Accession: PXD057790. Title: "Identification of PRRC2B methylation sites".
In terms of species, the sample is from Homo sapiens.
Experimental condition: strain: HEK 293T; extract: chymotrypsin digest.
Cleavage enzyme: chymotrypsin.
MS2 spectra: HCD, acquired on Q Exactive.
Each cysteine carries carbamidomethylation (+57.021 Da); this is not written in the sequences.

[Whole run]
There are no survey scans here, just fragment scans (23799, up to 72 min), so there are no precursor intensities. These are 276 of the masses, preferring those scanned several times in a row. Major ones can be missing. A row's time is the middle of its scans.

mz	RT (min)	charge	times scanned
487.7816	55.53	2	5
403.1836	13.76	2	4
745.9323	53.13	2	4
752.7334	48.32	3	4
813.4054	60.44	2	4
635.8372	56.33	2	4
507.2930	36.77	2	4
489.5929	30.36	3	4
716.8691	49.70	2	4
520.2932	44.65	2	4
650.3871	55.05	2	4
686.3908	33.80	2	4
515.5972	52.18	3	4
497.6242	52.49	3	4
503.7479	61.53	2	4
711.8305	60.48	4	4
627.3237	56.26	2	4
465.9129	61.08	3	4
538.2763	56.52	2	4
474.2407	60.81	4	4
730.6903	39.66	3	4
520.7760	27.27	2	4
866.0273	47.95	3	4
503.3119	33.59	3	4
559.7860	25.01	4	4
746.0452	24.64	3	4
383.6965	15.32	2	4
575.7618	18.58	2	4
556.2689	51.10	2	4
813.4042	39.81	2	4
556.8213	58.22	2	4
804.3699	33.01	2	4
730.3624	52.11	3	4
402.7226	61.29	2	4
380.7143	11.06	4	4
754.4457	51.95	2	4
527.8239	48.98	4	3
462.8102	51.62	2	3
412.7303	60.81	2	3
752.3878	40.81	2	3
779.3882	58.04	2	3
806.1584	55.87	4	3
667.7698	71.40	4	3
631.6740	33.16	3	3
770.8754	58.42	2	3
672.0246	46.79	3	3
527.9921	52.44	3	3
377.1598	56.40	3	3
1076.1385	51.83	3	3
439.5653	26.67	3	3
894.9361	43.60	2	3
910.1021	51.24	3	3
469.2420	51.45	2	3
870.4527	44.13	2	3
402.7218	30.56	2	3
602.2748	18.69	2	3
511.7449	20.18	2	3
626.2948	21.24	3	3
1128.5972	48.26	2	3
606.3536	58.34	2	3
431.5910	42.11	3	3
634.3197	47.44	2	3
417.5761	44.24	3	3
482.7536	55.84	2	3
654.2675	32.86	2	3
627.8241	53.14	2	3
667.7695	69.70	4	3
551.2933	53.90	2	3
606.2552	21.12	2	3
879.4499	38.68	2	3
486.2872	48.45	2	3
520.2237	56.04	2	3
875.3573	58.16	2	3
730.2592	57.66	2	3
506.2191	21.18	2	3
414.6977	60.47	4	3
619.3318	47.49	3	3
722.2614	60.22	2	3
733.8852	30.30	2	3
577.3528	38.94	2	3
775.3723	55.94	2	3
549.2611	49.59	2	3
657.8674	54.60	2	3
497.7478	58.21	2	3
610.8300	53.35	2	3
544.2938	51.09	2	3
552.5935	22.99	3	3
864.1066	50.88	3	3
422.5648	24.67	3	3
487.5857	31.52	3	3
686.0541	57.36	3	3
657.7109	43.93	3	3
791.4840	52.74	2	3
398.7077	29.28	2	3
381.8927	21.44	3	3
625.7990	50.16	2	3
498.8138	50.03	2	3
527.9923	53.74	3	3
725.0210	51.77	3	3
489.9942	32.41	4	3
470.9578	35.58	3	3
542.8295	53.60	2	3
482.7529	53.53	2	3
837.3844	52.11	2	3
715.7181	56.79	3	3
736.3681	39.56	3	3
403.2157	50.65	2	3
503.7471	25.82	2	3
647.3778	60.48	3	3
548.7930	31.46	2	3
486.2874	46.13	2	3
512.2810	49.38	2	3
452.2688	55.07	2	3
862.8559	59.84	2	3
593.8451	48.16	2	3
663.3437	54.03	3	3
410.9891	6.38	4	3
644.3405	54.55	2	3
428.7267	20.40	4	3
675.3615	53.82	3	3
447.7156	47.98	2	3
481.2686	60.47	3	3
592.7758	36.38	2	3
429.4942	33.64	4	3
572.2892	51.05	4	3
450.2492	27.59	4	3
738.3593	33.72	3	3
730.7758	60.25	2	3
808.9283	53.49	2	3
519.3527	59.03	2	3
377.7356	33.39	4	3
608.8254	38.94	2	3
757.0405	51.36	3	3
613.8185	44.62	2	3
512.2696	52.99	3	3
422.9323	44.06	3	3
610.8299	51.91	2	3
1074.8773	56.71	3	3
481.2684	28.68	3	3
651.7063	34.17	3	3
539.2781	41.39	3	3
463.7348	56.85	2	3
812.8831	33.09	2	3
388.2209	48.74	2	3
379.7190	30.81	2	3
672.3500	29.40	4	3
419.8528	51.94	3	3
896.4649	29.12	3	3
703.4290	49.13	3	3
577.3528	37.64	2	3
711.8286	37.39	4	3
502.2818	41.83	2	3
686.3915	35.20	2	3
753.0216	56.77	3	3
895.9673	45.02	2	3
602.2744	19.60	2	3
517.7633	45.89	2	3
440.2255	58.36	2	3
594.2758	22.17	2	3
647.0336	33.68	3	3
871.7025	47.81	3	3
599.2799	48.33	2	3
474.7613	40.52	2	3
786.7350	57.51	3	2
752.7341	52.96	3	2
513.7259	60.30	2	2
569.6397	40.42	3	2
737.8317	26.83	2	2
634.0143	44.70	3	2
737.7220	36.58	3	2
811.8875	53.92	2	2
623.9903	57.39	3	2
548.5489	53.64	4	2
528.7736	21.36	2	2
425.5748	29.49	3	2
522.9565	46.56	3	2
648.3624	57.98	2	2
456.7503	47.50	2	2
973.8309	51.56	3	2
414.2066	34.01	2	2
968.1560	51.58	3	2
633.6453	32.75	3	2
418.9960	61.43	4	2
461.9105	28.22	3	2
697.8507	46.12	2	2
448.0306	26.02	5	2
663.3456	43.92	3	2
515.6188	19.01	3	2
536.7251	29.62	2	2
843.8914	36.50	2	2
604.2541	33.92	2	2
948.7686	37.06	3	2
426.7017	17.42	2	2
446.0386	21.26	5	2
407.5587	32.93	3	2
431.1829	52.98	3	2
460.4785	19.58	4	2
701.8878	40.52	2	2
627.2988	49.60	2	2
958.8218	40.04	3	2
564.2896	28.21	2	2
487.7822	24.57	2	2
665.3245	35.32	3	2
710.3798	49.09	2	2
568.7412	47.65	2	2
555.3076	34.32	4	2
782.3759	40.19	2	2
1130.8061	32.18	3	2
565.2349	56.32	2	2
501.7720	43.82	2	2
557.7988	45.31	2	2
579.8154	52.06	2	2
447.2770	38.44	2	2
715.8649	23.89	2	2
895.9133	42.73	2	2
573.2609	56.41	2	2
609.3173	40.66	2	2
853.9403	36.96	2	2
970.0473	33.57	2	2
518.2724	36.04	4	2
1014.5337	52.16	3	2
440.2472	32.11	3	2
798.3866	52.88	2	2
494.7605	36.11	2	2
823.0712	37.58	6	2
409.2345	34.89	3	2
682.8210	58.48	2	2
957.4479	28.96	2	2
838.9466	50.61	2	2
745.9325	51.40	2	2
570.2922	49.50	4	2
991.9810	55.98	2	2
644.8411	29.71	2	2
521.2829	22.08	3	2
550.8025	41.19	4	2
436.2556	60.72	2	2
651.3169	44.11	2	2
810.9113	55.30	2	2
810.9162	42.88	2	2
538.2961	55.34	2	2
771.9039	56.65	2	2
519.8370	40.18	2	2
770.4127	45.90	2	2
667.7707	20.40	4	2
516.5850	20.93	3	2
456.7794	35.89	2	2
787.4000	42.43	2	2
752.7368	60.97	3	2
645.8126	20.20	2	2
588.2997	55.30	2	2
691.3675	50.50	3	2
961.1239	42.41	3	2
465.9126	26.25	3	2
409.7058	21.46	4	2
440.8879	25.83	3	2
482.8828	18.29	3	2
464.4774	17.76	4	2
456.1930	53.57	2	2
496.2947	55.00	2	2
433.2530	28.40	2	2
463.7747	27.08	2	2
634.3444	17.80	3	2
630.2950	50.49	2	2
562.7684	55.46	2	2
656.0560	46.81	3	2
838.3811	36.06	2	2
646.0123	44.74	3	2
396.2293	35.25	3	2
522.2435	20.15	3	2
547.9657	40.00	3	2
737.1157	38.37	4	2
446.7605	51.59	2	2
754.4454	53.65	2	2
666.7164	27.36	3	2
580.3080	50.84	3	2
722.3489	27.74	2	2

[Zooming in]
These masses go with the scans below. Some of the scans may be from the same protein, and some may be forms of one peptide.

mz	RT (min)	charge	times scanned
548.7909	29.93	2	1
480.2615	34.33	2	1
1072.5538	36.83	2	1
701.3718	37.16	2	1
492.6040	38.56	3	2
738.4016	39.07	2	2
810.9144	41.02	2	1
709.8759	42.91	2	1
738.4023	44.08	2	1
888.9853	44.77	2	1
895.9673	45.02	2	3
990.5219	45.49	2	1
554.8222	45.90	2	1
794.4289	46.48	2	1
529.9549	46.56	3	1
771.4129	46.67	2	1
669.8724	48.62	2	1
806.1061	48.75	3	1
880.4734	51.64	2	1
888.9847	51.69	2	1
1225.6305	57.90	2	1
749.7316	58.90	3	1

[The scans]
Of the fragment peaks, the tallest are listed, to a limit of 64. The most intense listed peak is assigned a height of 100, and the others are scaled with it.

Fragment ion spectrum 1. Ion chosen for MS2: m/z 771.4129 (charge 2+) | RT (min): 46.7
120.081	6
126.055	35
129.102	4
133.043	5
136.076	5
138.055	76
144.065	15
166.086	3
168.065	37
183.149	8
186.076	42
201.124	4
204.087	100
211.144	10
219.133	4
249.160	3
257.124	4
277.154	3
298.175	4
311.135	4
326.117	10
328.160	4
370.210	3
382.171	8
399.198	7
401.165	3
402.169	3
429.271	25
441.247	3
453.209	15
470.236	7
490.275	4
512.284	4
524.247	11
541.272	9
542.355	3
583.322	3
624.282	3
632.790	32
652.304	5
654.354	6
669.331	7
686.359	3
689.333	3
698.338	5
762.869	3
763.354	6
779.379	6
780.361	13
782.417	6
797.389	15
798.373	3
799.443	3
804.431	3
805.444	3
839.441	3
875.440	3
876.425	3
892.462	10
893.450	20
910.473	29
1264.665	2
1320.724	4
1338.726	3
Candidates, best first:
1. QQAAAAQQIPIS[Glycan:O-HexNAc1]L (highly likely)
Protein: Protein PRRC2B (PRRC2B, Q5JSZ5)
Peak assignments: 138.055 is HexNAc fragment oxonium, 144.065 is HexNAc fragment oxonium, 168.065 is HexNAc-2H2O oxonium, 183.149 is internal IP-CO, 186.076 is HexNAc-H2O oxonium, 201.124 is y2-H2O+, 204.087 is HexNAc oxonium, 211.144 is internal IP, 219.133 is y2+, 257.124 is b2+, 298.175 is internal PIS, 311.135 is b3-NH3+, 328.160 is b3+, 370.210 is internal QQI, 382.171 is b4-NH3+, 399.198 is b4+, 429.271 is y4+, 441.247 is internal AQQI, 453.209 is b5-NH3+, 470.236 is b5+, 524.247 is b6-NH3+, 541.272 is b6+, 542.355 is y5+, 652.304 is b7-NH3+, 669.331 is b7+, 779.379 is b8-H2O+, 780.361 is b8-NH3+, 797.389 is b8+, 892.462 is b9-H2O+, 893.450 is b9-NH3+, 910.473 is b9+, 1338.726 is Y0+

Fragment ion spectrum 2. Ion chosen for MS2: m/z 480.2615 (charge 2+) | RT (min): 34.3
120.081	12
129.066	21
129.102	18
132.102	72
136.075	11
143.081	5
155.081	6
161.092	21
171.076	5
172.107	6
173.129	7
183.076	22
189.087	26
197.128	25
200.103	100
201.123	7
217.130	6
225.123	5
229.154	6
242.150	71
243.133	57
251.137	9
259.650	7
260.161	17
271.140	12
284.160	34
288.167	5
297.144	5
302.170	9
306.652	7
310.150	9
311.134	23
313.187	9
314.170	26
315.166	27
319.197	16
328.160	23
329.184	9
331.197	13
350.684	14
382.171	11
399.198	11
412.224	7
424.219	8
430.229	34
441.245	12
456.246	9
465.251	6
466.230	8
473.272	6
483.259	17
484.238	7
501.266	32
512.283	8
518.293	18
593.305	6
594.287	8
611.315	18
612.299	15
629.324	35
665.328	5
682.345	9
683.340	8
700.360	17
Candidates, best first:
1. TSLQAQAQL (almost certain)
Protein: Protein PRRC2B (PRRC2B, Q5JSZ5)
Peak assignments: 132.102 is y1+, 161.092 is a2+, 171.076 is b2-H2O+, 172.107 is internal QA-CO, 173.129 is internal SL-CO, 189.087 is b2+, 200.103 is internal QA, 201.123 is internal SL, 242.150 is y2-H2O+, 243.133 is y2-NH3+, 260.161 is y2+, 271.140 is internal AQA, 284.160 is b3-H2O+, 302.170 is b3+, 313.187 is y3-H2O+, 314.170 is y3-NH3+, 328.160 is internal QAQ, 329.184 is internal SLQ, 331.197 is y3+, 399.198 is internal QAQA, 430.229 is b4+, 441.245 is y4-H2O+, 473.272 is a5+, 483.259 is b5-H2O+, 484.238 is b5-NH3+, 501.266 is b5+, 611.315 is b6-H2O+, 612.299 is b6-NH3+, 629.324 is b6+, 682.345 is b7-H2O+, 683.340 is b7-NH3+, 700.360 is b7+

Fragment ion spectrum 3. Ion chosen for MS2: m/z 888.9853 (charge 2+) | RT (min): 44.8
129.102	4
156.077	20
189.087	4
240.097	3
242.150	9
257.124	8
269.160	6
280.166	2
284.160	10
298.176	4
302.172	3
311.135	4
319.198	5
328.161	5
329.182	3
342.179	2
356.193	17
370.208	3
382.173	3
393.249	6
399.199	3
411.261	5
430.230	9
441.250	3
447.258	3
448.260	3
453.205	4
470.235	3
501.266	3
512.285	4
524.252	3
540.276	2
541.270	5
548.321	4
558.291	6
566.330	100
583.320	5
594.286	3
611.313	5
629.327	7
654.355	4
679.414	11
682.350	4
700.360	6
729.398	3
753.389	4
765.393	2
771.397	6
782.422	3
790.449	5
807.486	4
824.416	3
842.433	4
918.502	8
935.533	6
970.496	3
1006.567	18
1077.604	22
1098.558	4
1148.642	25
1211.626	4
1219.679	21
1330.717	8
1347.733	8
Candidates, best first:
1. QQAAAAQQIPISLHTSL (highly likely)
Protein: Protein PRRC2B (PRRC2B, Q5JSZ5)
Peak assignments: 240.097 is b2-NH3+, 257.124 is b2+, 302.172 is y3-H2O+, 311.135 is b3-NH3+, 328.161 is b3+, 382.173 is b4-NH3+, 399.199 is b4+, 453.205 is b5-NH3+, 470.235 is b5+, 524.252 is b6-NH3+, 541.270 is b6+, 729.398 is b14++, 1219.679 is y11-NH3+

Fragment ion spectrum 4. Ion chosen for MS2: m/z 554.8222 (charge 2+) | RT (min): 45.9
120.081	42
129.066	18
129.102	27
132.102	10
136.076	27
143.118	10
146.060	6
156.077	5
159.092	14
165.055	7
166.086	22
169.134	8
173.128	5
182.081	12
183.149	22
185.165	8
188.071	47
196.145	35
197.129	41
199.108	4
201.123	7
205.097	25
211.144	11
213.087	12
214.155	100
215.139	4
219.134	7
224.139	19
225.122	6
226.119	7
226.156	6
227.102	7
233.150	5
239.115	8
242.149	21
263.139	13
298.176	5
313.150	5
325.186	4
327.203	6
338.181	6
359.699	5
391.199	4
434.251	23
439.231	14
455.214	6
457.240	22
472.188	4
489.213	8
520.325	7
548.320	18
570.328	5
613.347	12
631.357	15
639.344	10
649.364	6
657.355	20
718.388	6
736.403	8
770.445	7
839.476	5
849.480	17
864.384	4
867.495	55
Candidates, best first:
1. QIPISLHTSL (almost certain)
Protein: Protein PRRC2B (PRRC2B, Q5JSZ5)
Peak assignments: 132.102 is y1+, 201.123 is y2-H2O+, 214.155 is a2+, 219.134 is y2+, 224.139 is b2-H2O+, 225.122 is b2-NH3+, 242.149 is b2+, 298.176 is internal PIS, 338.181 is internal SLH, 434.251 is y8++, 439.231 is y4-H2O+, 457.240 is y4+, 548.320 is internal PISLH, 570.328 is y5+, 639.344 is y6-H2O+, 649.364 is internal PISLHT, 657.355 is y6+, 770.445 is y7+, 849.480 is y8-H2O+, 867.495 is y8+

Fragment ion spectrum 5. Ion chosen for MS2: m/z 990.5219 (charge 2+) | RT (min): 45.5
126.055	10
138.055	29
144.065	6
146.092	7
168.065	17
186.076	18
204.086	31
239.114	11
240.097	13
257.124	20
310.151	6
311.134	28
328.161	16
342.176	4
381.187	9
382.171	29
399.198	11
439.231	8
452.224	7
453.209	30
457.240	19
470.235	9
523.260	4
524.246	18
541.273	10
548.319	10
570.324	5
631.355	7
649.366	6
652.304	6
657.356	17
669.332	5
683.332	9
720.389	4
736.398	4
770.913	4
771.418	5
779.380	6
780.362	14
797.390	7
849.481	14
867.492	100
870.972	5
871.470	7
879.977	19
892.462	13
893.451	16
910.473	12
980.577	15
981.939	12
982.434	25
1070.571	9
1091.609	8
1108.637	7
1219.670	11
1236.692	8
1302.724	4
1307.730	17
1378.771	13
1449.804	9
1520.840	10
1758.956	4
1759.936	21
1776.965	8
Candidates, best first:
1. QQAAAAQQIPISLHTSL + O-linked sugar of composition HexNAc1 (+203.079 Da) (site open) (highly likely)
Protein: Protein PRRC2B (PRRC2B, Q5JSZ5)
Peak assignments: 138.055 is HexNAc fragment oxonium, 144.065 is HexNAc fragment oxonium, 168.065 is HexNAc-2H2O oxonium, 186.076 is HexNAc-H2O oxonium, 204.086 is HexNAc oxonium, 239.114 is b2-H2O+, 240.097 is b2-NH3+, 257.124 is b2+, 310.151 is b3-H2O+, 311.134 is b3-NH3+, 328.161 is b3+, 342.176 is internal QAAA, 381.187 is b4-H2O+, 382.171 is b4-NH3+, 399.198 is b4+, 439.231 is y4-H2O+, 452.224 is b5-H2O+, 453.209 is b5-NH3+, 457.240 is y4+, 470.235 is b5+, 523.260 is b6-H2O+, 524.246 is b6-NH3+, 541.273 is b6+, 548.319 is internal PISLH, 570.324 is y5+, 649.366 is internal PISLHT, 652.304 is b7-NH3+, 657.356 is y6+, 669.332 is b7+, 720.389 is b14-H2O++, 770.913 is b15-H2O++, 771.418 is b15-H2O++ isotope, 779.380 is b8-H2O+, 780.362 is b8-NH3+, 797.390 is b8+, 849.481 is y8-H2O+, 867.492 is y8+, 892.462 is b9-H2O+, 893.451 is b9-NH3+, 910.473 is b9+, 980.577 is y9+, 1091.609 is y10-NH3+, 1108.637 is y10+, 1219.670 is y11-NH3+, 1236.692 is y11+, 1302.724 is b13-H2O+, 1307.730 is y12+, 1378.771 is y13+, 1449.804 is y14+, 1520.840 is y15+, 1776.965 is Y0+

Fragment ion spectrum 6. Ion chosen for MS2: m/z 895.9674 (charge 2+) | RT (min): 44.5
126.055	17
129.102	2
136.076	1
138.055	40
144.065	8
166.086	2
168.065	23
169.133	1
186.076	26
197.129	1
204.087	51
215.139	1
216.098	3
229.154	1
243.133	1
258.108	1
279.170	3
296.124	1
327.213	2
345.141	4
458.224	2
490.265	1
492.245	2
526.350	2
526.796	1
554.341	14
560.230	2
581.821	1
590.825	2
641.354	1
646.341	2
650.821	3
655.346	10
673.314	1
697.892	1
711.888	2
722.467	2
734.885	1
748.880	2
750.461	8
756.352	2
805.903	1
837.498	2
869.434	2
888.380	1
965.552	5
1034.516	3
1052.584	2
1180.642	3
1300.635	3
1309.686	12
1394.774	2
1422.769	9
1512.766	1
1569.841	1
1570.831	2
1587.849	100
Candidates, best first:
1. GLRGGLPVSQSQEIF plus O-linked sugar of composition HexNAc1 (+203.079 Da), site not determined (highly likely)
Protein: Protein PRRC2B (PRRC2B, Q5JSZ5)
Peak assignments: 138.055 is HexNAc fragment oxonium, 144.065 is HexNAc fragment oxonium, 166.086 is y1+, 168.065 is HexNAc-2H2O oxonium, 169.133 is internal PV-CO, 186.076 is HexNAc-H2O oxonium, 197.129 is internal PV, 204.087 is HexNAc oxonium, 215.139 is internal EI-CO, 216.098 is internal SQ, 243.133 is internal EI, 258.108 is internal QE, 279.170 is y2+, 327.213 is b3+, 345.141 is internal SQE, 458.224 is internal SQEI, 526.350 is a6+, 526.796 is b11++, 554.341 is b6+, 581.821 is b12-H2O++, 590.825 is b12++, 646.341 is b13-H2O++, 655.346 is b13++, 711.888 is b14++, 722.467 is a8+, 750.461 is b8+, 837.498 is b9+, 965.552 is b10+, 1034.516 is y9+, 1052.584 is b11+, 1180.642 is b12+, 1309.686 is b13+, 1394.774 is a14+, 1422.769 is b14+, 1587.849 is Y0+

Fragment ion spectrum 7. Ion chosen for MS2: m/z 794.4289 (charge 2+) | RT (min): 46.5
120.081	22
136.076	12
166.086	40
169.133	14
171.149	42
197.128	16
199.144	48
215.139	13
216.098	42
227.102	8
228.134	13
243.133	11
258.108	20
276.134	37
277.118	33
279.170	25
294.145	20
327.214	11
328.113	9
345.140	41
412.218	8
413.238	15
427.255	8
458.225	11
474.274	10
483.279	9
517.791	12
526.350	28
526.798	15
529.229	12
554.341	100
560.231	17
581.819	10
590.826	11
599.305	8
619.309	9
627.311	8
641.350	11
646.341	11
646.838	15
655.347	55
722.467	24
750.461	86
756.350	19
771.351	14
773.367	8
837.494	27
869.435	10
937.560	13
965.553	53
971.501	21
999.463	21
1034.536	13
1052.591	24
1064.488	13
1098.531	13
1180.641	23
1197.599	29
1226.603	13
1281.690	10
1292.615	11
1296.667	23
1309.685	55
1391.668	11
Candidates, best first:
1. GLRGGLPVSQSQEIF (almost certain)
Protein: Protein PRRC2B (PRRC2B, Q5JSZ5)
Peak assignments: 120.081 is immonium F, 166.086 is y1+, 169.133 is internal PV-CO, 197.128 is internal PV, 215.139 is internal EI-CO, 216.098 is internal SQ, 228.134 is internal GGL, 243.133 is internal EI, 258.108 is internal QE, 279.170 is y2+, 327.214 is b3+, 345.140 is internal SQE, 412.218 is internal PVSQ, 458.225 is internal SQEI, 474.274 is b10-H2O++, 483.279 is b10++, 517.791 is b11-H2O++, 526.798 is b11++, 554.341 is b6+, 581.819 is b12-H2O++, 590.826 is b12++, 627.311 is internal PVSQSQ, 646.341 is b13-H2O++, 646.838 is b13-NH3++, 655.347 is b13++, 722.467 is a8+, 750.461 is b8+, 837.494 is b9+, 937.560 is a10+, 965.553 is b10+, 1052.591 is b11+, 1180.641 is b12+, 1281.690 is a13+, 1309.685 is b13+

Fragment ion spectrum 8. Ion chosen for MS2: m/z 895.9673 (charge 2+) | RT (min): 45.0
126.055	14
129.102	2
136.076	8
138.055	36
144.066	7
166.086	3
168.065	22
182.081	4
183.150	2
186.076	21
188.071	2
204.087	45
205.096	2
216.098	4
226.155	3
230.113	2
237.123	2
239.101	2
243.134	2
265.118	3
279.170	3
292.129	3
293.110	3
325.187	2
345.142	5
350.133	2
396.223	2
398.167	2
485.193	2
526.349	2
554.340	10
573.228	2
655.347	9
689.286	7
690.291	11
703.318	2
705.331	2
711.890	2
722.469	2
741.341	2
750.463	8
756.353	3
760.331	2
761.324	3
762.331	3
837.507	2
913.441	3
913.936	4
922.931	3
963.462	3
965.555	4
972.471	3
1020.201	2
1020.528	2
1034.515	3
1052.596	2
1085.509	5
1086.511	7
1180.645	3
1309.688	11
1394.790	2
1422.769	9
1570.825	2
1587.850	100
Candidates, best first:
1. GLRGGLPVSQSQEIF and O-linked sugar of composition HexNAc1 (+203.079 Da), position not fixed by the fragments (highly likely)
Protein: Protein PRRC2B (PRRC2B, Q5JSZ5)
Peak assignments: 138.055 is HexNAc fragment oxonium, 144.066 is HexNAc fragment oxonium, 166.086 is y1+, 168.065 is HexNAc-2H2O oxonium, 186.076 is HexNAc-H2O oxonium, 204.087 is HexNAc oxonium, 216.098 is internal SQ, 243.134 is internal EI, 279.170 is y2+, 325.187 is internal GGLP, 345.142 is internal SQE, 526.349 is a6+, 554.340 is b6+, 655.347 is b13++, 711.890 is b14++, 722.469 is a8+, 750.463 is b8+, 965.555 is b10+, 1034.515 is y9+, 1180.645 is b12+, 1309.688 is b13+, 1422.769 is b14+, 1587.850 is Y0+

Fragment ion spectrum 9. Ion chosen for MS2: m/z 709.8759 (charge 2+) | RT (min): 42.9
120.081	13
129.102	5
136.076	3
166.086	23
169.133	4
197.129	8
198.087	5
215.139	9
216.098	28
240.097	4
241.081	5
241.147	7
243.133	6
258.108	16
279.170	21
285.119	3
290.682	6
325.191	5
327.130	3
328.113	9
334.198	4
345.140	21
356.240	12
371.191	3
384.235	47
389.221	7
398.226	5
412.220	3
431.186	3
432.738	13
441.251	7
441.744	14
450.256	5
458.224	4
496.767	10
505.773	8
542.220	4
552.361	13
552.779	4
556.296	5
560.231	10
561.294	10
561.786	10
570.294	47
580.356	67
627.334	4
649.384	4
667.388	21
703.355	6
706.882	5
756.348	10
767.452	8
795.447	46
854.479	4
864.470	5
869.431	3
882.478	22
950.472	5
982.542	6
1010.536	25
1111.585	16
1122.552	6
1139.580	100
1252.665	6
Candidates, best first:
1. RGGLPVSQSQEIF picked at isotope +1 (almost certain)
Protein: Protein PRRC2B (PRRC2B, Q5JSZ5)
Peak assignments: 120.081 is immonium F, 166.086 is y1+, 169.133 is internal PV-CO, 197.129 is internal PV, 198.087 is internal SQ-H2O, 215.139 is internal EI-CO, 216.098 is internal SQ, 240.097 is internal QE-H2O, 243.133 is internal EI, 258.108 is internal QE, 279.170 is y2+, 290.682 is b6++, 325.191 is b7-H2O++, 327.130 is internal SQE-H2O, 334.198 is b7++, 345.140 is internal SQE, 356.240 is a4+, 371.191 is internal QEI, 384.235 is b4+, 389.221 is b8-H2O++, 398.226 is b8++, 412.220 is internal PVSQ, 431.186 is internal SQSQ, 432.738 is b9-H2O++, 441.744 is b9++, 458.224 is internal SQEI, 496.767 is b10-H2O++, 505.773 is b10++, 552.361 is a6+, 561.786 is b11-NH3++, 570.294 is b11++, 580.356 is b6+, 649.384 is b7-H2O+, 667.388 is b7+, 767.452 is a8+, 795.447 is b8+, 854.479 is a9+, 864.470 is b9-H2O+, 882.478 is b9+, 982.542 is a10+, 1010.536 is b10+, 1111.585 is a11+, 1122.552 is b11-NH3+, 1139.580 is b11+, 1252.665 is b12+

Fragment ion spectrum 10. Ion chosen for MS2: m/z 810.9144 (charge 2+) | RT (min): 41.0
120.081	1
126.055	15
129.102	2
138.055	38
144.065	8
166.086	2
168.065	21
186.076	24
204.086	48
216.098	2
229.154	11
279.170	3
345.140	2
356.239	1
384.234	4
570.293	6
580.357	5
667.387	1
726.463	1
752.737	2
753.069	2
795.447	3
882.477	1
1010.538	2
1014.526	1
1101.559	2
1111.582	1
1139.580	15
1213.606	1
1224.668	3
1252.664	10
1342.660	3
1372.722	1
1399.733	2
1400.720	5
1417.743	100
Candidates, best first:
1. RGGLPVSQSQEIF plus O-linked sugar of composition HexNAc1 (+203.079 Da), site not determined (highly likely)
Protein: Protein PRRC2B (PRRC2B, Q5JSZ5)
Peak assignments: 120.081 is immonium F, 138.055 is HexNAc fragment oxonium, 144.065 is HexNAc fragment oxonium, 166.086 is y1+, 168.065 is HexNAc-2H2O oxonium, 186.076 is HexNAc-H2O oxonium, 204.086 is HexNAc oxonium, 216.098 is internal SQ, 279.170 is y2+, 345.140 is internal SQE, 356.239 is a4+, 384.234 is b4+, 570.293 is b11++, 580.357 is b6+, 667.387 is b7+, 795.447 is b8+, 882.477 is b9+, 1010.538 is b10+, 1111.582 is a11+, 1139.580 is b11+, 1224.668 is a12+, 1252.664 is b12+, 1417.743 is Y0+

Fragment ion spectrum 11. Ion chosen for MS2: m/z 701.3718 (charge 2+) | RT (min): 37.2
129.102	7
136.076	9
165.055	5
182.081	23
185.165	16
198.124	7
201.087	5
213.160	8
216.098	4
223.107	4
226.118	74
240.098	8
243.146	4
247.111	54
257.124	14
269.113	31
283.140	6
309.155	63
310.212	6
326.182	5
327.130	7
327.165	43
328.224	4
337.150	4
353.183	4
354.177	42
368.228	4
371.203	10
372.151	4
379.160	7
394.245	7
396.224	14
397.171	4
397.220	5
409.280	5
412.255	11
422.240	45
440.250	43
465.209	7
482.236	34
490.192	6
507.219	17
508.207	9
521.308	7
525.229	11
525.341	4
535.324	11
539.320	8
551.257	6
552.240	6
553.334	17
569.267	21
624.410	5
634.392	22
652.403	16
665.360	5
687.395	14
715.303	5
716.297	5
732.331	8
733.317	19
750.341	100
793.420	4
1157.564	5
Candidates, best first:
1. LVPQTIPQQQSY (almost certain)
Protein: Protein PRRC2B (PRRC2B, Q5JSZ5)
Peak assignments: 136.076 is immonium Y, 182.081 is y1+, 185.165 is a2+, 213.160 is b2+, 269.113 is y2+, 309.155 is internal PQT-H2O, 310.212 is b3+, 327.165 is internal PQT, 354.177 is internal PQQ, 379.160 is y3-H2O+, 397.171 is y3+, 440.250 is internal PQTI, 482.236 is internal PQQQ, 507.219 is y4-H2O+, 508.207 is y4-NH3+, 521.308 is b5-H2O+, 525.229 is y4+, 539.320 is b5+, 569.267 is internal PQQQS, 624.410 is a6+, 634.392 is b6-H2O+, 652.403 is b6+, 665.360 is internal PQTIPQ, 732.331 is y6-H2O+, 733.317 is y6-NH3+, 750.341 is y6+

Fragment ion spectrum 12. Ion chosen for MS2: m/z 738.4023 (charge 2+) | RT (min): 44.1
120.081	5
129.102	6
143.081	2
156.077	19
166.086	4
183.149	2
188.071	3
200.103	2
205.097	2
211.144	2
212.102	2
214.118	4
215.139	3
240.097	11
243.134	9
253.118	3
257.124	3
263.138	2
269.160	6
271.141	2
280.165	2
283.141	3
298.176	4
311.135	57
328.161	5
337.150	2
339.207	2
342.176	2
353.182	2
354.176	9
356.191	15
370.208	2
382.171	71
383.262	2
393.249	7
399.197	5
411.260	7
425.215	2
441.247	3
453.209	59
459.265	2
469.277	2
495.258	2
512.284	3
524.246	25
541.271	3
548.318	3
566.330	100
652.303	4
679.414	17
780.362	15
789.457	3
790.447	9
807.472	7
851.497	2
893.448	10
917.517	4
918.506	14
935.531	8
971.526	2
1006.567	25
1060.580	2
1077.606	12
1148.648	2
Against scan 3, the neutral mass is about 301.17 Da lighter. Recurring here: scan 3's b2+, b3+, b4+ and b6+.
Candidates, best first:
1. QQAAAAQQIPISLH (almost certain)
Protein: Protein PRRC2B (PRRC2B, Q5JSZ5)
Peak assignments: 143.081 is internal AA, 156.077 is y1+, 183.149 is internal IP-CO, 200.103 is internal QA, 211.144 is internal IP, 214.118 is internal AAA, 240.097 is b2-NH3+, 257.124 is b2+, 269.160 is y2+, 271.141 is internal QAA, 280.165 is internal PIS-H2O, 298.176 is internal PIS, 311.135 is b3-NH3+, 328.161 is b3+, 342.176 is internal QAAA, 356.191 is y3+, 370.208 is internal QQI, 382.171 is b4-NH3+, 399.197 is b4+, 411.260 is internal IPIS, 441.247 is internal AQQI, 453.209 is b5-NH3+, 459.265 is y8-H2O++, 469.277 is y4+, 524.246 is b6-NH3+, 541.271 is b6+, 548.318 is y5-H2O+, 566.330 is y5+, 652.303 is b7-NH3+, 679.414 is y6+, 780.362 is b8-NH3+, 789.457 is y7-H2O+, 790.447 is y7-NH3+, 807.472 is y7+, 893.448 is b9-NH3+, 917.517 is y8-H2O+, 918.506 is y8-NH3+, 935.531 is y8+, 1006.567 is y9+, 1060.580 is y10-NH3+, 1077.606 is y10+, 1148.648 is y11+

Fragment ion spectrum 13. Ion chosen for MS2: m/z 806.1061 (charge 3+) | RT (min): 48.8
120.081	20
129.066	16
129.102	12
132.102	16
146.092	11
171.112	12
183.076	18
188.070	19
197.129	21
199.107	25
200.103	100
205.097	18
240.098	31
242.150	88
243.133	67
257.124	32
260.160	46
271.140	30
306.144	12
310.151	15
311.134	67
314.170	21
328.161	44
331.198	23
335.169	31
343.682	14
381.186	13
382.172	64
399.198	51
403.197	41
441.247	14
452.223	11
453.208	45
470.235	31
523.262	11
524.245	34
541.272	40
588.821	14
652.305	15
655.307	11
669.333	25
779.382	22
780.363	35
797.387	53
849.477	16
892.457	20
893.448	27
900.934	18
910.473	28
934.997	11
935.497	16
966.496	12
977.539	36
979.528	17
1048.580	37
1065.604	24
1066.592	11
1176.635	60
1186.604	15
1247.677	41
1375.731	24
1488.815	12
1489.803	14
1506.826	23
Against scan 3, the neutral mass is about 639.34 Da heavier. Shared peaks include scan 3's b2+, b3+, b4+, b5+ and b6+.
Candidates, best first:
1. QQAAAAQQIPISLHTSLQAQAQL (almost certain)
Protein: Protein PRRC2B (PRRC2B, Q5JSZ5)
Peak assignments: 132.102 is y1+, 200.103 is internal QA, 240.098 is b2-NH3+, 242.150 is y2-H2O+, 243.133 is y2-NH3+, 257.124 is b2+, 260.160 is y2+, 271.140 is internal QAA, 310.151 is b3-H2O+, 311.134 is b3-NH3+, 314.170 is y3-NH3+, 328.161 is b3+, 331.198 is y3+, 381.186 is b4-H2O+, 382.172 is b4-NH3+, 399.198 is b4+, 441.247 is y4-H2O+, 452.223 is b5-H2O+, 453.208 is b5-NH3+, 470.235 is b5+, 523.262 is b6-H2O+, 524.245 is b6-NH3+, 541.272 is b6+, 652.305 is b7-NH3+, 669.333 is b7+, 779.382 is b8-H2O+, 780.363 is b8-NH3+, 797.387 is b8+, 892.457 is b9-H2O+, 893.448 is b9-NH3+, 910.473 is b9+, 934.997 is b18-H2O++, 935.497 is b18-NH3++, 979.528 is b19++, 1488.815 is y14-H2O+, 1489.803 is y14-NH3+, 1506.826 is y14+

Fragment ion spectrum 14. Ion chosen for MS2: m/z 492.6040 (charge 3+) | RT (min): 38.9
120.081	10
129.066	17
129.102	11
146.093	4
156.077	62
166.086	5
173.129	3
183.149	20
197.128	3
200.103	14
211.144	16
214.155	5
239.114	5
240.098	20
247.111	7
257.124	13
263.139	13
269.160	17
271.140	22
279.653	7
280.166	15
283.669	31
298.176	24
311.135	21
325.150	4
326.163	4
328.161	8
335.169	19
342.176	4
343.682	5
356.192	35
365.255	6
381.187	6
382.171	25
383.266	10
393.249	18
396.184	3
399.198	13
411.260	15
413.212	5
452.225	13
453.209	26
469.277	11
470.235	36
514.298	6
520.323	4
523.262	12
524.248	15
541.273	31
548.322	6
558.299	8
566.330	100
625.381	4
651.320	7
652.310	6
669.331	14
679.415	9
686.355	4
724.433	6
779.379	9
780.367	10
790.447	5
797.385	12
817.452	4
Same neutral mass as scan 12, at another charge, but 5 min earlier. Recurring here: scan 12's b4+, b6+, y1+, y2+, y3+, y4+, y5+ and y6+.
Candidates, best first:
1. QQAAAAQQIPISLH (almost certain)
Protein: Protein PRRC2B (PRRC2B, Q5JSZ5)
Peak assignments: 156.077 is y1+, 183.149 is internal IP-CO, 200.103 is internal QA, 211.144 is internal IP, 239.114 is b2-H2O+, 240.098 is b2-NH3+, 257.124 is b2+, 269.160 is y2+, 271.140 is internal QAA, 280.166 is internal PIS-H2O, 283.669 is y5++, 298.176 is internal PIS, 311.135 is b3-NH3+, 328.161 is b3+, 342.176 is internal QAAA, 356.192 is y3+, 381.187 is b4-H2O+, 382.171 is b4-NH3+, 399.198 is b4+, 411.260 is internal IPIS, 452.225 is b5-H2O+, 453.209 is b5-NH3+, 469.277 is y4+, 470.235 is b5+, 523.262 is b6-H2O+, 524.248 is b6-NH3+, 541.273 is b6+, 548.322 is y5-H2O+, 566.330 is y5+, 651.320 is b7-H2O+, 652.310 is b7-NH3+, 669.331 is b7+, 679.415 is y6+, 779.379 is b8-H2O+, 780.367 is b8-NH3+, 790.447 is y7-NH3+, 797.385 is b8+

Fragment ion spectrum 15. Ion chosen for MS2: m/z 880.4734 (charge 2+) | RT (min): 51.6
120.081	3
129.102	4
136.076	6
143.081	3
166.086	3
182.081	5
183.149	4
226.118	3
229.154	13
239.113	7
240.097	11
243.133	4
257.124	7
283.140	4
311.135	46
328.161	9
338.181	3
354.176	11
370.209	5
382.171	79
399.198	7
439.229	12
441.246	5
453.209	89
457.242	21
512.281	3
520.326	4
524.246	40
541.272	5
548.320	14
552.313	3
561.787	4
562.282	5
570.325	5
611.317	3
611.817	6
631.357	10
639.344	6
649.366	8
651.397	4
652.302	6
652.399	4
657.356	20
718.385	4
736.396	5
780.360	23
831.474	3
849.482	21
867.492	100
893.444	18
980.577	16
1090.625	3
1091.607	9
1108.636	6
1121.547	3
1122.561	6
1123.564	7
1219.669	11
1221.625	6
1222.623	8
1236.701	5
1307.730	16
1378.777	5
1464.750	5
Compared with scan 3, the neutral mass is about 17.02 Da lighter. Shifted by that mass: that scan's b2+ to 240.097, b3+ to 311.135, b4+ to 382.171, b5+ to 453.209, b6+ to 524.246.
Candidates, best first:
1. [Gln->pyro-Glu]-QQAAAAQQIPISLHTSL (almost certain)
Protein: Protein PRRC2B (PRRC2B, Q5JSZ5)
Peak assignments: 143.081 is internal AA, 239.113 is internal HT, 240.097 is b2+, 257.124 is internal QQ, 283.140 is a3+, 311.135 is b3+, 328.161 is internal AQQ, 338.181 is internal SLH, 354.176 is a4+, 370.209 is internal QQI, 382.171 is b4+, 399.198 is internal AAQQ, 439.229 is y4-H2O+, 441.246 is internal AQQI, 453.209 is b5+, 457.242 is y4+, 524.246 is b6+, 548.320 is internal PISLH, 552.313 is y5-H2O+, 570.325 is y5+, 639.344 is y6-H2O+, 649.366 is internal PISLHT, 652.302 is b7+, 657.356 is y6+, 780.360 is b8+, 849.482 is y8-H2O+, 867.492 is y8+, 893.444 is b9+, 980.577 is y9+, 1090.625 is y10-H2O+, 1091.607 is y10-NH3+, 1108.636 is y10+, 1219.669 is y11-NH3+, 1236.701 is y11+, 1307.730 is y12+, 1378.777 is y13+

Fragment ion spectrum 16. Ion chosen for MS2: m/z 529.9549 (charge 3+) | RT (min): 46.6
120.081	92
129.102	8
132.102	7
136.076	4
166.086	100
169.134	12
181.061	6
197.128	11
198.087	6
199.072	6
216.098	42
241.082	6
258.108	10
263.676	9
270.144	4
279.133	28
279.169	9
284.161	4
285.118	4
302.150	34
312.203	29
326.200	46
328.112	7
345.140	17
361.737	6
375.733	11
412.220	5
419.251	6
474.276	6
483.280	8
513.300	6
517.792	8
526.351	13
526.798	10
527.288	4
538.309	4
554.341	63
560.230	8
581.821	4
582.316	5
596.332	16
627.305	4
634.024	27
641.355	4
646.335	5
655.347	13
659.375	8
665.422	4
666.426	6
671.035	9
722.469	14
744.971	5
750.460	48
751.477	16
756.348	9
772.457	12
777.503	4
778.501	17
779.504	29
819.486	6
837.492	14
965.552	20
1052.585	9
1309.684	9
The same neutral mass as scan 7, in a different charge state and at about the same time. Shared peaks include that scan's b10+, b10++, b11+, b11++, b13+, b13++, y1+ and y2+.
Candidates, best first:
1. GLRGGLPVSQSQEIF (almost certain)
Protein: Protein PRRC2B (PRRC2B, Q5JSZ5)
Peak assignments: 120.081 is immonium F, 166.086 is y1+, 169.134 is internal PV-CO, 197.128 is internal PV, 198.087 is internal SQ-H2O, 216.098 is internal SQ, 258.108 is internal QE, 279.169 is y2+, 284.161 is internal PVS, 326.200 is b7++, 345.140 is internal SQE, 375.733 is b8++, 412.220 is internal PVSQ, 419.251 is b9++, 474.276 is b10-H2O++, 483.280 is b10++, 517.792 is b11-H2O++, 526.798 is b11++, 554.341 is b6+, 581.821 is b12-H2O++, 582.316 is b12-NH3++, 627.305 is internal PVSQSQ, 646.335 is b13-H2O++, 655.347 is b13++, 722.469 is a8+, 750.460 is b8+, 819.486 is b9-H2O+, 837.492 is b9+, 965.552 is b10+, 1052.585 is b11+, 1309.684 is b13+

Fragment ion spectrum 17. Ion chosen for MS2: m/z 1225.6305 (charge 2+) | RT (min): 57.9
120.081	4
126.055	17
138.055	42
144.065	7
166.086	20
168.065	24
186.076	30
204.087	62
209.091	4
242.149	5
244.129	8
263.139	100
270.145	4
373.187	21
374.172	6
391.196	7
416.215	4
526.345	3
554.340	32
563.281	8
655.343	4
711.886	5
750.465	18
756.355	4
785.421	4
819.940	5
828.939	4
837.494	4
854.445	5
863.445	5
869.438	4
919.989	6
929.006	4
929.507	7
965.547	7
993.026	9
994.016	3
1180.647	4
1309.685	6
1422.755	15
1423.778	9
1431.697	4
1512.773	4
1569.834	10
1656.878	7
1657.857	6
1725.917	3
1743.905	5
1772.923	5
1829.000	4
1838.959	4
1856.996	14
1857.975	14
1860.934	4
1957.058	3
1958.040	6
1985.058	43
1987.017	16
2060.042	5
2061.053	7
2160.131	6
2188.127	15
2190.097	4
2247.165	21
Candidates, best first:
1. GLRGGLPVSQSQEIFSSLQPF plus O-linked sugar of composition HexNAc1 (+203.079 Da), site not determined (highly likely)
Protein: Protein PRRC2B (PRRC2B, Q5JSZ5)
Peak assignments: 120.081 is immonium F, 138.055 is HexNAc fragment oxonium, 144.065 is HexNAc fragment oxonium, 166.086 is y1+, 168.065 is HexNAc-2H2O oxonium, 186.076 is HexNAc-H2O oxonium, 204.087 is HexNAc oxonium, 242.149 is internal LQ, 263.139 is y2+, 373.187 is y3-H2O+, 374.172 is y3-NH3+, 391.196 is y3+, 416.215 is internal SSLQ, 526.345 is a6+, 554.340 is b6+, 655.343 is b13++, 711.886 is b14++, 750.465 is b8+, 785.421 is b15++, 819.940 is b16-H2O++, 828.939 is b16++, 837.494 is b9+, 863.445 is b17-H2O++, 919.989 is b18-H2O++, 929.006 is b18++, 929.507 is b18++ isotope, 965.547 is b10+, 993.026 is b19++, 1180.647 is b12+, 1309.685 is b13+, 1422.755 is b14+, 1569.834 is b15+, 1656.878 is b16+, 1725.917 is b17-H2O+, 1743.905 is b17+, 1829.000 is a18+, 1838.959 is b18-H2O+, 1856.996 is b18+, 1957.058 is a19+, 1985.058 is b19+, 2060.042 is y19-NH3+, 2061.053 is y19-NH3+ isotope, 2247.165 is Y0+

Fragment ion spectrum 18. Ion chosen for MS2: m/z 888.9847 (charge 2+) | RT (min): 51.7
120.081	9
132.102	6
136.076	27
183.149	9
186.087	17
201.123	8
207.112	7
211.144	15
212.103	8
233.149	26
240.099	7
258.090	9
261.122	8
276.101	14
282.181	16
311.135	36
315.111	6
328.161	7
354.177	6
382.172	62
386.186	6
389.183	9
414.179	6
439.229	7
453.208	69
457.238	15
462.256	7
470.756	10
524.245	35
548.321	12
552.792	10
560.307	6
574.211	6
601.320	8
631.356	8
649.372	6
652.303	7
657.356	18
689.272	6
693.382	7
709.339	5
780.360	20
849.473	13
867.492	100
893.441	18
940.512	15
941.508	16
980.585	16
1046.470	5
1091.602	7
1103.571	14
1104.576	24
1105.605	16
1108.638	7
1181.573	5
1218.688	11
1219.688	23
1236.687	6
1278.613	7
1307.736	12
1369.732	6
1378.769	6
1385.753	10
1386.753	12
Against scan 15, this peptide measures about 17.02 Da heavier. Shared peaks include scan 15's y4+, y6+, y8+, y9+, y10+, y11+, y12+ and y13+. Moved by the same mass: that scan's b3+ to 328.161.
Candidates, best first:
1. QQAAAAQQIPISLHTSL (almost certain)
Protein: Protein PRRC2B (PRRC2B, Q5JSZ5)
Peak assignments: 132.102 is y1+, 183.149 is internal IP-CO, 201.123 is y2-H2O+, 211.144 is internal IP, 240.099 is b2-NH3+, 311.135 is b3-NH3+, 328.161 is b3+, 382.172 is b4-NH3+, 439.229 is y4-H2O+, 453.208 is b5-NH3+, 457.238 is y4+, 524.245 is b6-NH3+, 548.321 is internal PISLH, 652.303 is b7-NH3+, 657.356 is y6+, 780.360 is b8-NH3+, 849.473 is y8-H2O+, 867.492 is y8+, 893.441 is b9-NH3+, 980.585 is y9+, 1091.602 is y10-NH3+, 1103.571 is b11-NH3+, 1108.638 is y10+, 1218.688 is y11-H2O+, 1236.687 is y11+, 1307.736 is y12+, 1378.769 is y13+

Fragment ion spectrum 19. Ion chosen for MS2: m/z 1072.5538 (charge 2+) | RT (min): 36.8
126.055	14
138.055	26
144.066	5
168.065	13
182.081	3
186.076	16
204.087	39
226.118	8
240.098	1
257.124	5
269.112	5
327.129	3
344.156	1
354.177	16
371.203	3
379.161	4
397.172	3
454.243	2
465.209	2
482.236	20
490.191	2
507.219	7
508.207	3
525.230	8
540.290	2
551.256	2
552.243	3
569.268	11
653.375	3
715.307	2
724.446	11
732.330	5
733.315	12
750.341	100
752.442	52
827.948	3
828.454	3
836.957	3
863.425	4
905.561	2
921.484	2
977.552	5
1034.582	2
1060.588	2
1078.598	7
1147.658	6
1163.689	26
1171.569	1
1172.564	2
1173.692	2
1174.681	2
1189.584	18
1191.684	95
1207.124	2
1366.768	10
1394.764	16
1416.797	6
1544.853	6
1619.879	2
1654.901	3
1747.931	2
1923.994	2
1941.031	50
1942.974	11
Candidates, best first:
1. ASQPRLVPQTIPQQQSY + O-linked sugar of composition HexNAc1 (+203.079 Da) (site open) (highly likely)
Protein: Protein PRRC2B (PRRC2B, Q5JSZ5)
Peak assignments: 138.055 is HexNAc fragment oxonium, 144.066 is HexNAc fragment oxonium, 168.065 is HexNAc-2H2O oxonium, 182.081 is y1+, 186.076 is HexNAc-H2O oxonium, 204.087 is HexNAc oxonium, 226.118 is internal QP, 257.124 is internal QQ, 269.112 is y2+, 344.156 is internal QQS, 354.177 is internal PQQ, 379.161 is y3-H2O+, 397.172 is y3+, 482.236 is internal PQQQ, 507.219 is y4-H2O+, 508.207 is y4-NH3+, 525.230 is y4+, 540.290 is b5+, 569.268 is internal PQQQS, 653.375 is b6+, 724.446 is a7+, 732.330 is y6-H2O+, 733.315 is y6-NH3+, 750.341 is y6+, 752.442 is b7+, 827.948 is y14++, 828.454 is b15-NH3++, 836.957 is b15++, 863.425 is y7+, 977.552 is b9+, 1060.588 is b10-H2O+, 1078.598 is b10+, 1163.689 is a11+, 1171.569 is y10-H2O+, 1172.564 is y10-NH3+, 1189.584 is y10+, 1191.684 is b11+, 1416.797 is b13+, 1544.853 is b14+, 1654.901 is y14+, 1941.031 is Y0+

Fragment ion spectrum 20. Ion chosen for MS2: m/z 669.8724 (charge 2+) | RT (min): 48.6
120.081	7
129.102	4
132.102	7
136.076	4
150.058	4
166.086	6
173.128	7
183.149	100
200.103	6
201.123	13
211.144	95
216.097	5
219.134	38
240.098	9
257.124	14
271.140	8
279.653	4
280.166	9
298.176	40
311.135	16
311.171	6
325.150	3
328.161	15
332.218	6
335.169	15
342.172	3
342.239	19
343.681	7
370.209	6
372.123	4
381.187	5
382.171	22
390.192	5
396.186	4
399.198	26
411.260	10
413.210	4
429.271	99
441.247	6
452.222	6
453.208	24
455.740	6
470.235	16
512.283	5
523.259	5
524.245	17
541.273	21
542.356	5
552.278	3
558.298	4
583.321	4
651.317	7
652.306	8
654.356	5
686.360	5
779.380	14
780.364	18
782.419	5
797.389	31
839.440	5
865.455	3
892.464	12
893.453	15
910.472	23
Relative to scan 12, this peptide measures about 137.06 Da lighter. Shared peaks include that scan's b2+, b3+, b4+ and b6+. Moved by the same mass: scan 12's y2+ to 132.102 (y1+ here), y3+ to 219.134 (y2+ here), y4+ to 332.218 (y3+ here), y5+ to 429.271 (y4+ here), y6+ to 542.356 (y5+ here).
Candidates, best first:
1. QQAAAAQQIPISL (almost certain)
Protein: Protein PRRC2B (PRRC2B, Q5JSZ5)
Peak assignments: 132.102 is y1+, 183.149 is internal IP-CO, 200.103 is internal QA, 201.123 is y2-H2O+, 211.144 is internal IP, 219.134 is y2+, 240.098 is b2-NH3+, 257.124 is b2+, 271.140 is internal QAA, 280.166 is internal PIS-H2O, 298.176 is internal PIS, 311.135 is b3-NH3+, 328.161 is b3+, 332.218 is y3+, 370.209 is internal QQI, 381.187 is b4-H2O+, 382.171 is b4-NH3+, 399.198 is b4+, 411.260 is y4-H2O+, 429.271 is y4+, 441.247 is internal AQQI, 452.222 is b5-H2O+, 453.208 is b5-NH3+, 470.235 is b5+, 523.259 is b6-H2O+, 524.245 is b6-NH3+, 541.273 is b6+, 542.356 is y5+, 651.317 is b7-H2O+, 652.306 is b7-NH3+, 779.380 is b8-H2O+, 780.364 is b8-NH3+, 797.389 is b8+, 892.464 is b9-H2O+, 893.453 is b9-NH3+, 910.472 is b9+

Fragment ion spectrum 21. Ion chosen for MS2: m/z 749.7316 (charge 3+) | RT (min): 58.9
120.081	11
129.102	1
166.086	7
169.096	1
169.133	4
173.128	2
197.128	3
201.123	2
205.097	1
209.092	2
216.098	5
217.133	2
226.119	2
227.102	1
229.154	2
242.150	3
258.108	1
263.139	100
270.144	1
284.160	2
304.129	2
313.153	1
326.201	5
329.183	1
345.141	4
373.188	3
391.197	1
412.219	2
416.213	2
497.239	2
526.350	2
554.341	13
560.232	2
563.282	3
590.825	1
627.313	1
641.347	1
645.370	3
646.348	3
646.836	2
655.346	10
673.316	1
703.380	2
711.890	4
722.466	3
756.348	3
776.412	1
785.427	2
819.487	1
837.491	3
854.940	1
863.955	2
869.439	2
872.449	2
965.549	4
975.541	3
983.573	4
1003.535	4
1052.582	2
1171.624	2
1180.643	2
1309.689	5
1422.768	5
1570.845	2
Against scan 7, the neutral mass is about 659.33 Da heavier. The peaks in common include that scan's b9+, b10+, b11+, b12+, b12++, b13+, b13++ and y1+.
Candidates, best first:
1. GLRGGLPVSQSQEIFSSLQPF (almost certain)
Protein: Protein PRRC2B (PRRC2B, Q5JSZ5)
Peak assignments: 120.081 is immonium F, 166.086 is y1+, 169.133 is internal PV-CO, 173.128 is internal SL-CO, 197.128 is internal PV, 201.123 is internal SL, 216.098 is internal SQ, 226.119 is internal QP, 242.150 is internal LQ, 258.108 is internal QE, 263.139 is y2+, 284.160 is internal PVS, 326.201 is b7++, 329.183 is internal SLQ, 345.141 is internal SQE, 373.188 is y3-H2O+, 391.197 is y3+, 412.219 is internal PVSQ, 416.213 is internal SSLQ, 554.341 is b6+, 590.825 is b12++, 627.313 is internal PVSQSQ, 646.836 is b13-NH3++, 655.346 is b13++, 703.380 is b14-NH3++, 711.890 is b14++, 776.412 is b15-H2O++, 785.427 is b15++, 819.487 is b9-H2O+, 837.491 is b9+, 872.449 is b17++, 965.549 is b10+, 1052.582 is b11+, 1180.643 is b12+, 1309.689 is b13+, 1422.768 is b14+

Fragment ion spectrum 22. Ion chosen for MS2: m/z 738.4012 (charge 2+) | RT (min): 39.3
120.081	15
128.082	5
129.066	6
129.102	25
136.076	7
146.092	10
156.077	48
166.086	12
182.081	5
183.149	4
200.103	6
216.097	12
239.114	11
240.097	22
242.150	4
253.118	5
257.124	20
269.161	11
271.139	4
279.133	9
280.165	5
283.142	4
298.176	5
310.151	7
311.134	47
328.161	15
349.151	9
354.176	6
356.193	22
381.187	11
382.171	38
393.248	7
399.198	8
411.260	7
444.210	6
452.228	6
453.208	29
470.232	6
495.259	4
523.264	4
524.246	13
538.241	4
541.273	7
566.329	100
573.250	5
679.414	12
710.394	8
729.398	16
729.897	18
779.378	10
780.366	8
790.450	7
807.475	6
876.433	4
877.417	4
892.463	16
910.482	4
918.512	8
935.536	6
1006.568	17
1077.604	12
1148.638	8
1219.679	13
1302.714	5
The same precursor as scan 12, but 5 min earlier. Recurring here: that scan's y3+, y5+, y6+, y7+, y8+, y9+, y10+ and y11+.
Candidates, best first:
1. QQAAAAQQIPISLH (almost certain)
Protein: Protein PRRC2B (PRRC2B, Q5JSZ5)
Peak assignments: 156.077 is y1+, 200.103 is internal QA, 239.114 is b2-H2O+, 240.097 is b2-NH3+, 242.150 is internal QI, 257.124 is b2+, 269.161 is y2+, 271.139 is internal QAA, 280.165 is internal PIS-H2O, 298.176 is internal PIS, 310.151 is b3-H2O+, 311.134 is b3-NH3+, 328.161 is b3+, 356.193 is y3+, 381.187 is b4-H2O+, 382.171 is b4-NH3+, 399.198 is b4+, 411.260 is internal IPIS, 452.228 is b5-H2O+, 453.208 is b5-NH3+, 470.232 is b5+, 523.264 is b6-H2O+, 524.246 is b6-NH3+, 541.273 is b6+, 566.329 is y5+, 679.414 is y6+, 729.398 is precursor-H2O++, 729.897 is precursor-H2O++ isotope, 779.378 is b8-H2O+, 780.366 is b8-NH3+, 790.450 is y7-NH3+, 807.475 is y7+, 892.463 is b9-H2O+, 910.482 is b9+, 918.512 is y8-NH3+, 935.536 is y8+, 1006.568 is y9+, 1077.604 is y10+, 1148.638 is y11+, 1219.679 is y12+, 1302.714 is b13-H2O+

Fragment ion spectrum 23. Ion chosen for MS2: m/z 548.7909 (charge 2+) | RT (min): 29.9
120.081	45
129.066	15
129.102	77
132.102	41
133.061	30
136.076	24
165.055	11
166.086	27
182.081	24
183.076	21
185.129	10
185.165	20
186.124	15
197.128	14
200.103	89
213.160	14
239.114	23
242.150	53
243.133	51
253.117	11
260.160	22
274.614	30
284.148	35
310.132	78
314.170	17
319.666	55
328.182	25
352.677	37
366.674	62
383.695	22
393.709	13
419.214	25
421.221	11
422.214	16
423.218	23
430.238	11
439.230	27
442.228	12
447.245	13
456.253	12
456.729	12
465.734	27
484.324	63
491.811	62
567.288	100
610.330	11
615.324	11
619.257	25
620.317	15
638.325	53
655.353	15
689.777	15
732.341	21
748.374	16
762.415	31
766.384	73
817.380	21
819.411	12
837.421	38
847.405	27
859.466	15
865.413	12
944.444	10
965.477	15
Against scan 2, this peptide measures about 137.06 Da heavier. The peaks in common include that scan's y1+ and y2+. Moved by the same mass: scan 2's b3+ to 439.230 (b4+ here), b4+ to 567.288 (b5+ here), b5+ to 638.325 (b6+ here), b6+ to 766.384 (b7+ here), b7+ to 837.421 (b8+ here).
Candidates, best first:
1. HTSLQAQAQL (almost certain)
Protein: Protein PRRC2B (PRRC2B, Q5JSZ5)
Peak assignments: 132.102 is y1+, 239.114 is b2+, 242.150 is y2-H2O+, 243.133 is y2-NH3+, 260.160 is y2+, 284.148 is b5++, 314.170 is y3-NH3+, 319.666 is b6++, 383.695 is b7++, 419.214 is b8++, 421.221 is b4-H2O+, 439.230 is b4+, 442.228 is y4-NH3+, 567.288 is b5+, 610.330 is a6+, 620.317 is b6-H2O+, 638.325 is b6+, 748.374 is b7-H2O+, 766.384 is b7+, 819.411 is b8-H2O+, 837.421 is b8+, 965.477 is b9+

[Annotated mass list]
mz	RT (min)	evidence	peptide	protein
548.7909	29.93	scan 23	HTSLQAQAQL	PRRC2B
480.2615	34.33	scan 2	TSLQAQAQL	PRRC2B
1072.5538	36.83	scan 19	ASQPRLVPQTIPQQQSY with O-linked sugar of composition HexNAc1 (+203.079 Da) (unlocalised)	PRRC2B
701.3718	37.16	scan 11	LVPQTIPQQQSY	PRRC2B
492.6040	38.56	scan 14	QQAAAAQQIPISLH	PRRC2B
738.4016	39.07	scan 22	QQAAAAQQIPISLH	PRRC2B
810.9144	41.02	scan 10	RGGLPVSQSQEIF plus O-linked sugar of composition HexNAc1 (+203.079 Da), site not determined	PRRC2B
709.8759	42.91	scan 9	RGGLPVSQSQEIF picked at isotope +1	PRRC2B
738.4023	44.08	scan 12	QQAAAAQQIPISLH	PRRC2B
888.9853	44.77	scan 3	QQAAAAQQIPISLHTSL	PRRC2B
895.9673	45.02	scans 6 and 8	GLRGGLPVSQSQEIF and O-linked sugar of composition HexNAc1 (+203.079 Da), position not fixed by the fragments	PRRC2B
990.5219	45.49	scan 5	QQAAAAQQIPISLHTSL, carrying O-linked sugar of composition HexNAc1 (+203.079 Da) at an undetermined site	PRRC2B
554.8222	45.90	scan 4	QIPISLHTSL	PRRC2B
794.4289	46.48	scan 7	GLRGGLPVSQSQEIF	PRRC2B
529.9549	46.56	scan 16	GLRGGLPVSQSQEIF	PRRC2B
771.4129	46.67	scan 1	QQAAAAQQIPIS[Glycan:O-HexNAc1]L	PRRC2B
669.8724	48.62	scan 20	QQAAAAQQIPISL	PRRC2B
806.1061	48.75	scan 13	QQAAAAQQIPISLHTSLQAQAQL	PRRC2B
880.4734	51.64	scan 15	[Gln->pyro-Glu]-QQAAAAQQIPISLHTSL	PRRC2B
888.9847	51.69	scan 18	QQAAAAQQIPISLHTSL	PRRC2B
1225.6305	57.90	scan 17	GLRGGLPVSQSQEIFSSLQPF with O-linked sugar of composition HexNAc1 (+203.079 Da) (unlocalised)	PRRC2B
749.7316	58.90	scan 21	GLRGGLPVSQSQEIFSSLQPF	PRRC2B

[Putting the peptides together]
- Scans 1, 2, 3, 4, 5, 6, 7, 8, 9, 10, 11, 12, 13, 14, 15, 16, 17, 18, 19, 20, 21, 22 and 23: 12 peptides of Protein PRRC2B (PRRC2B, Q5JSZ5). These scans cover residues 1934-1994 of its 2229 residues.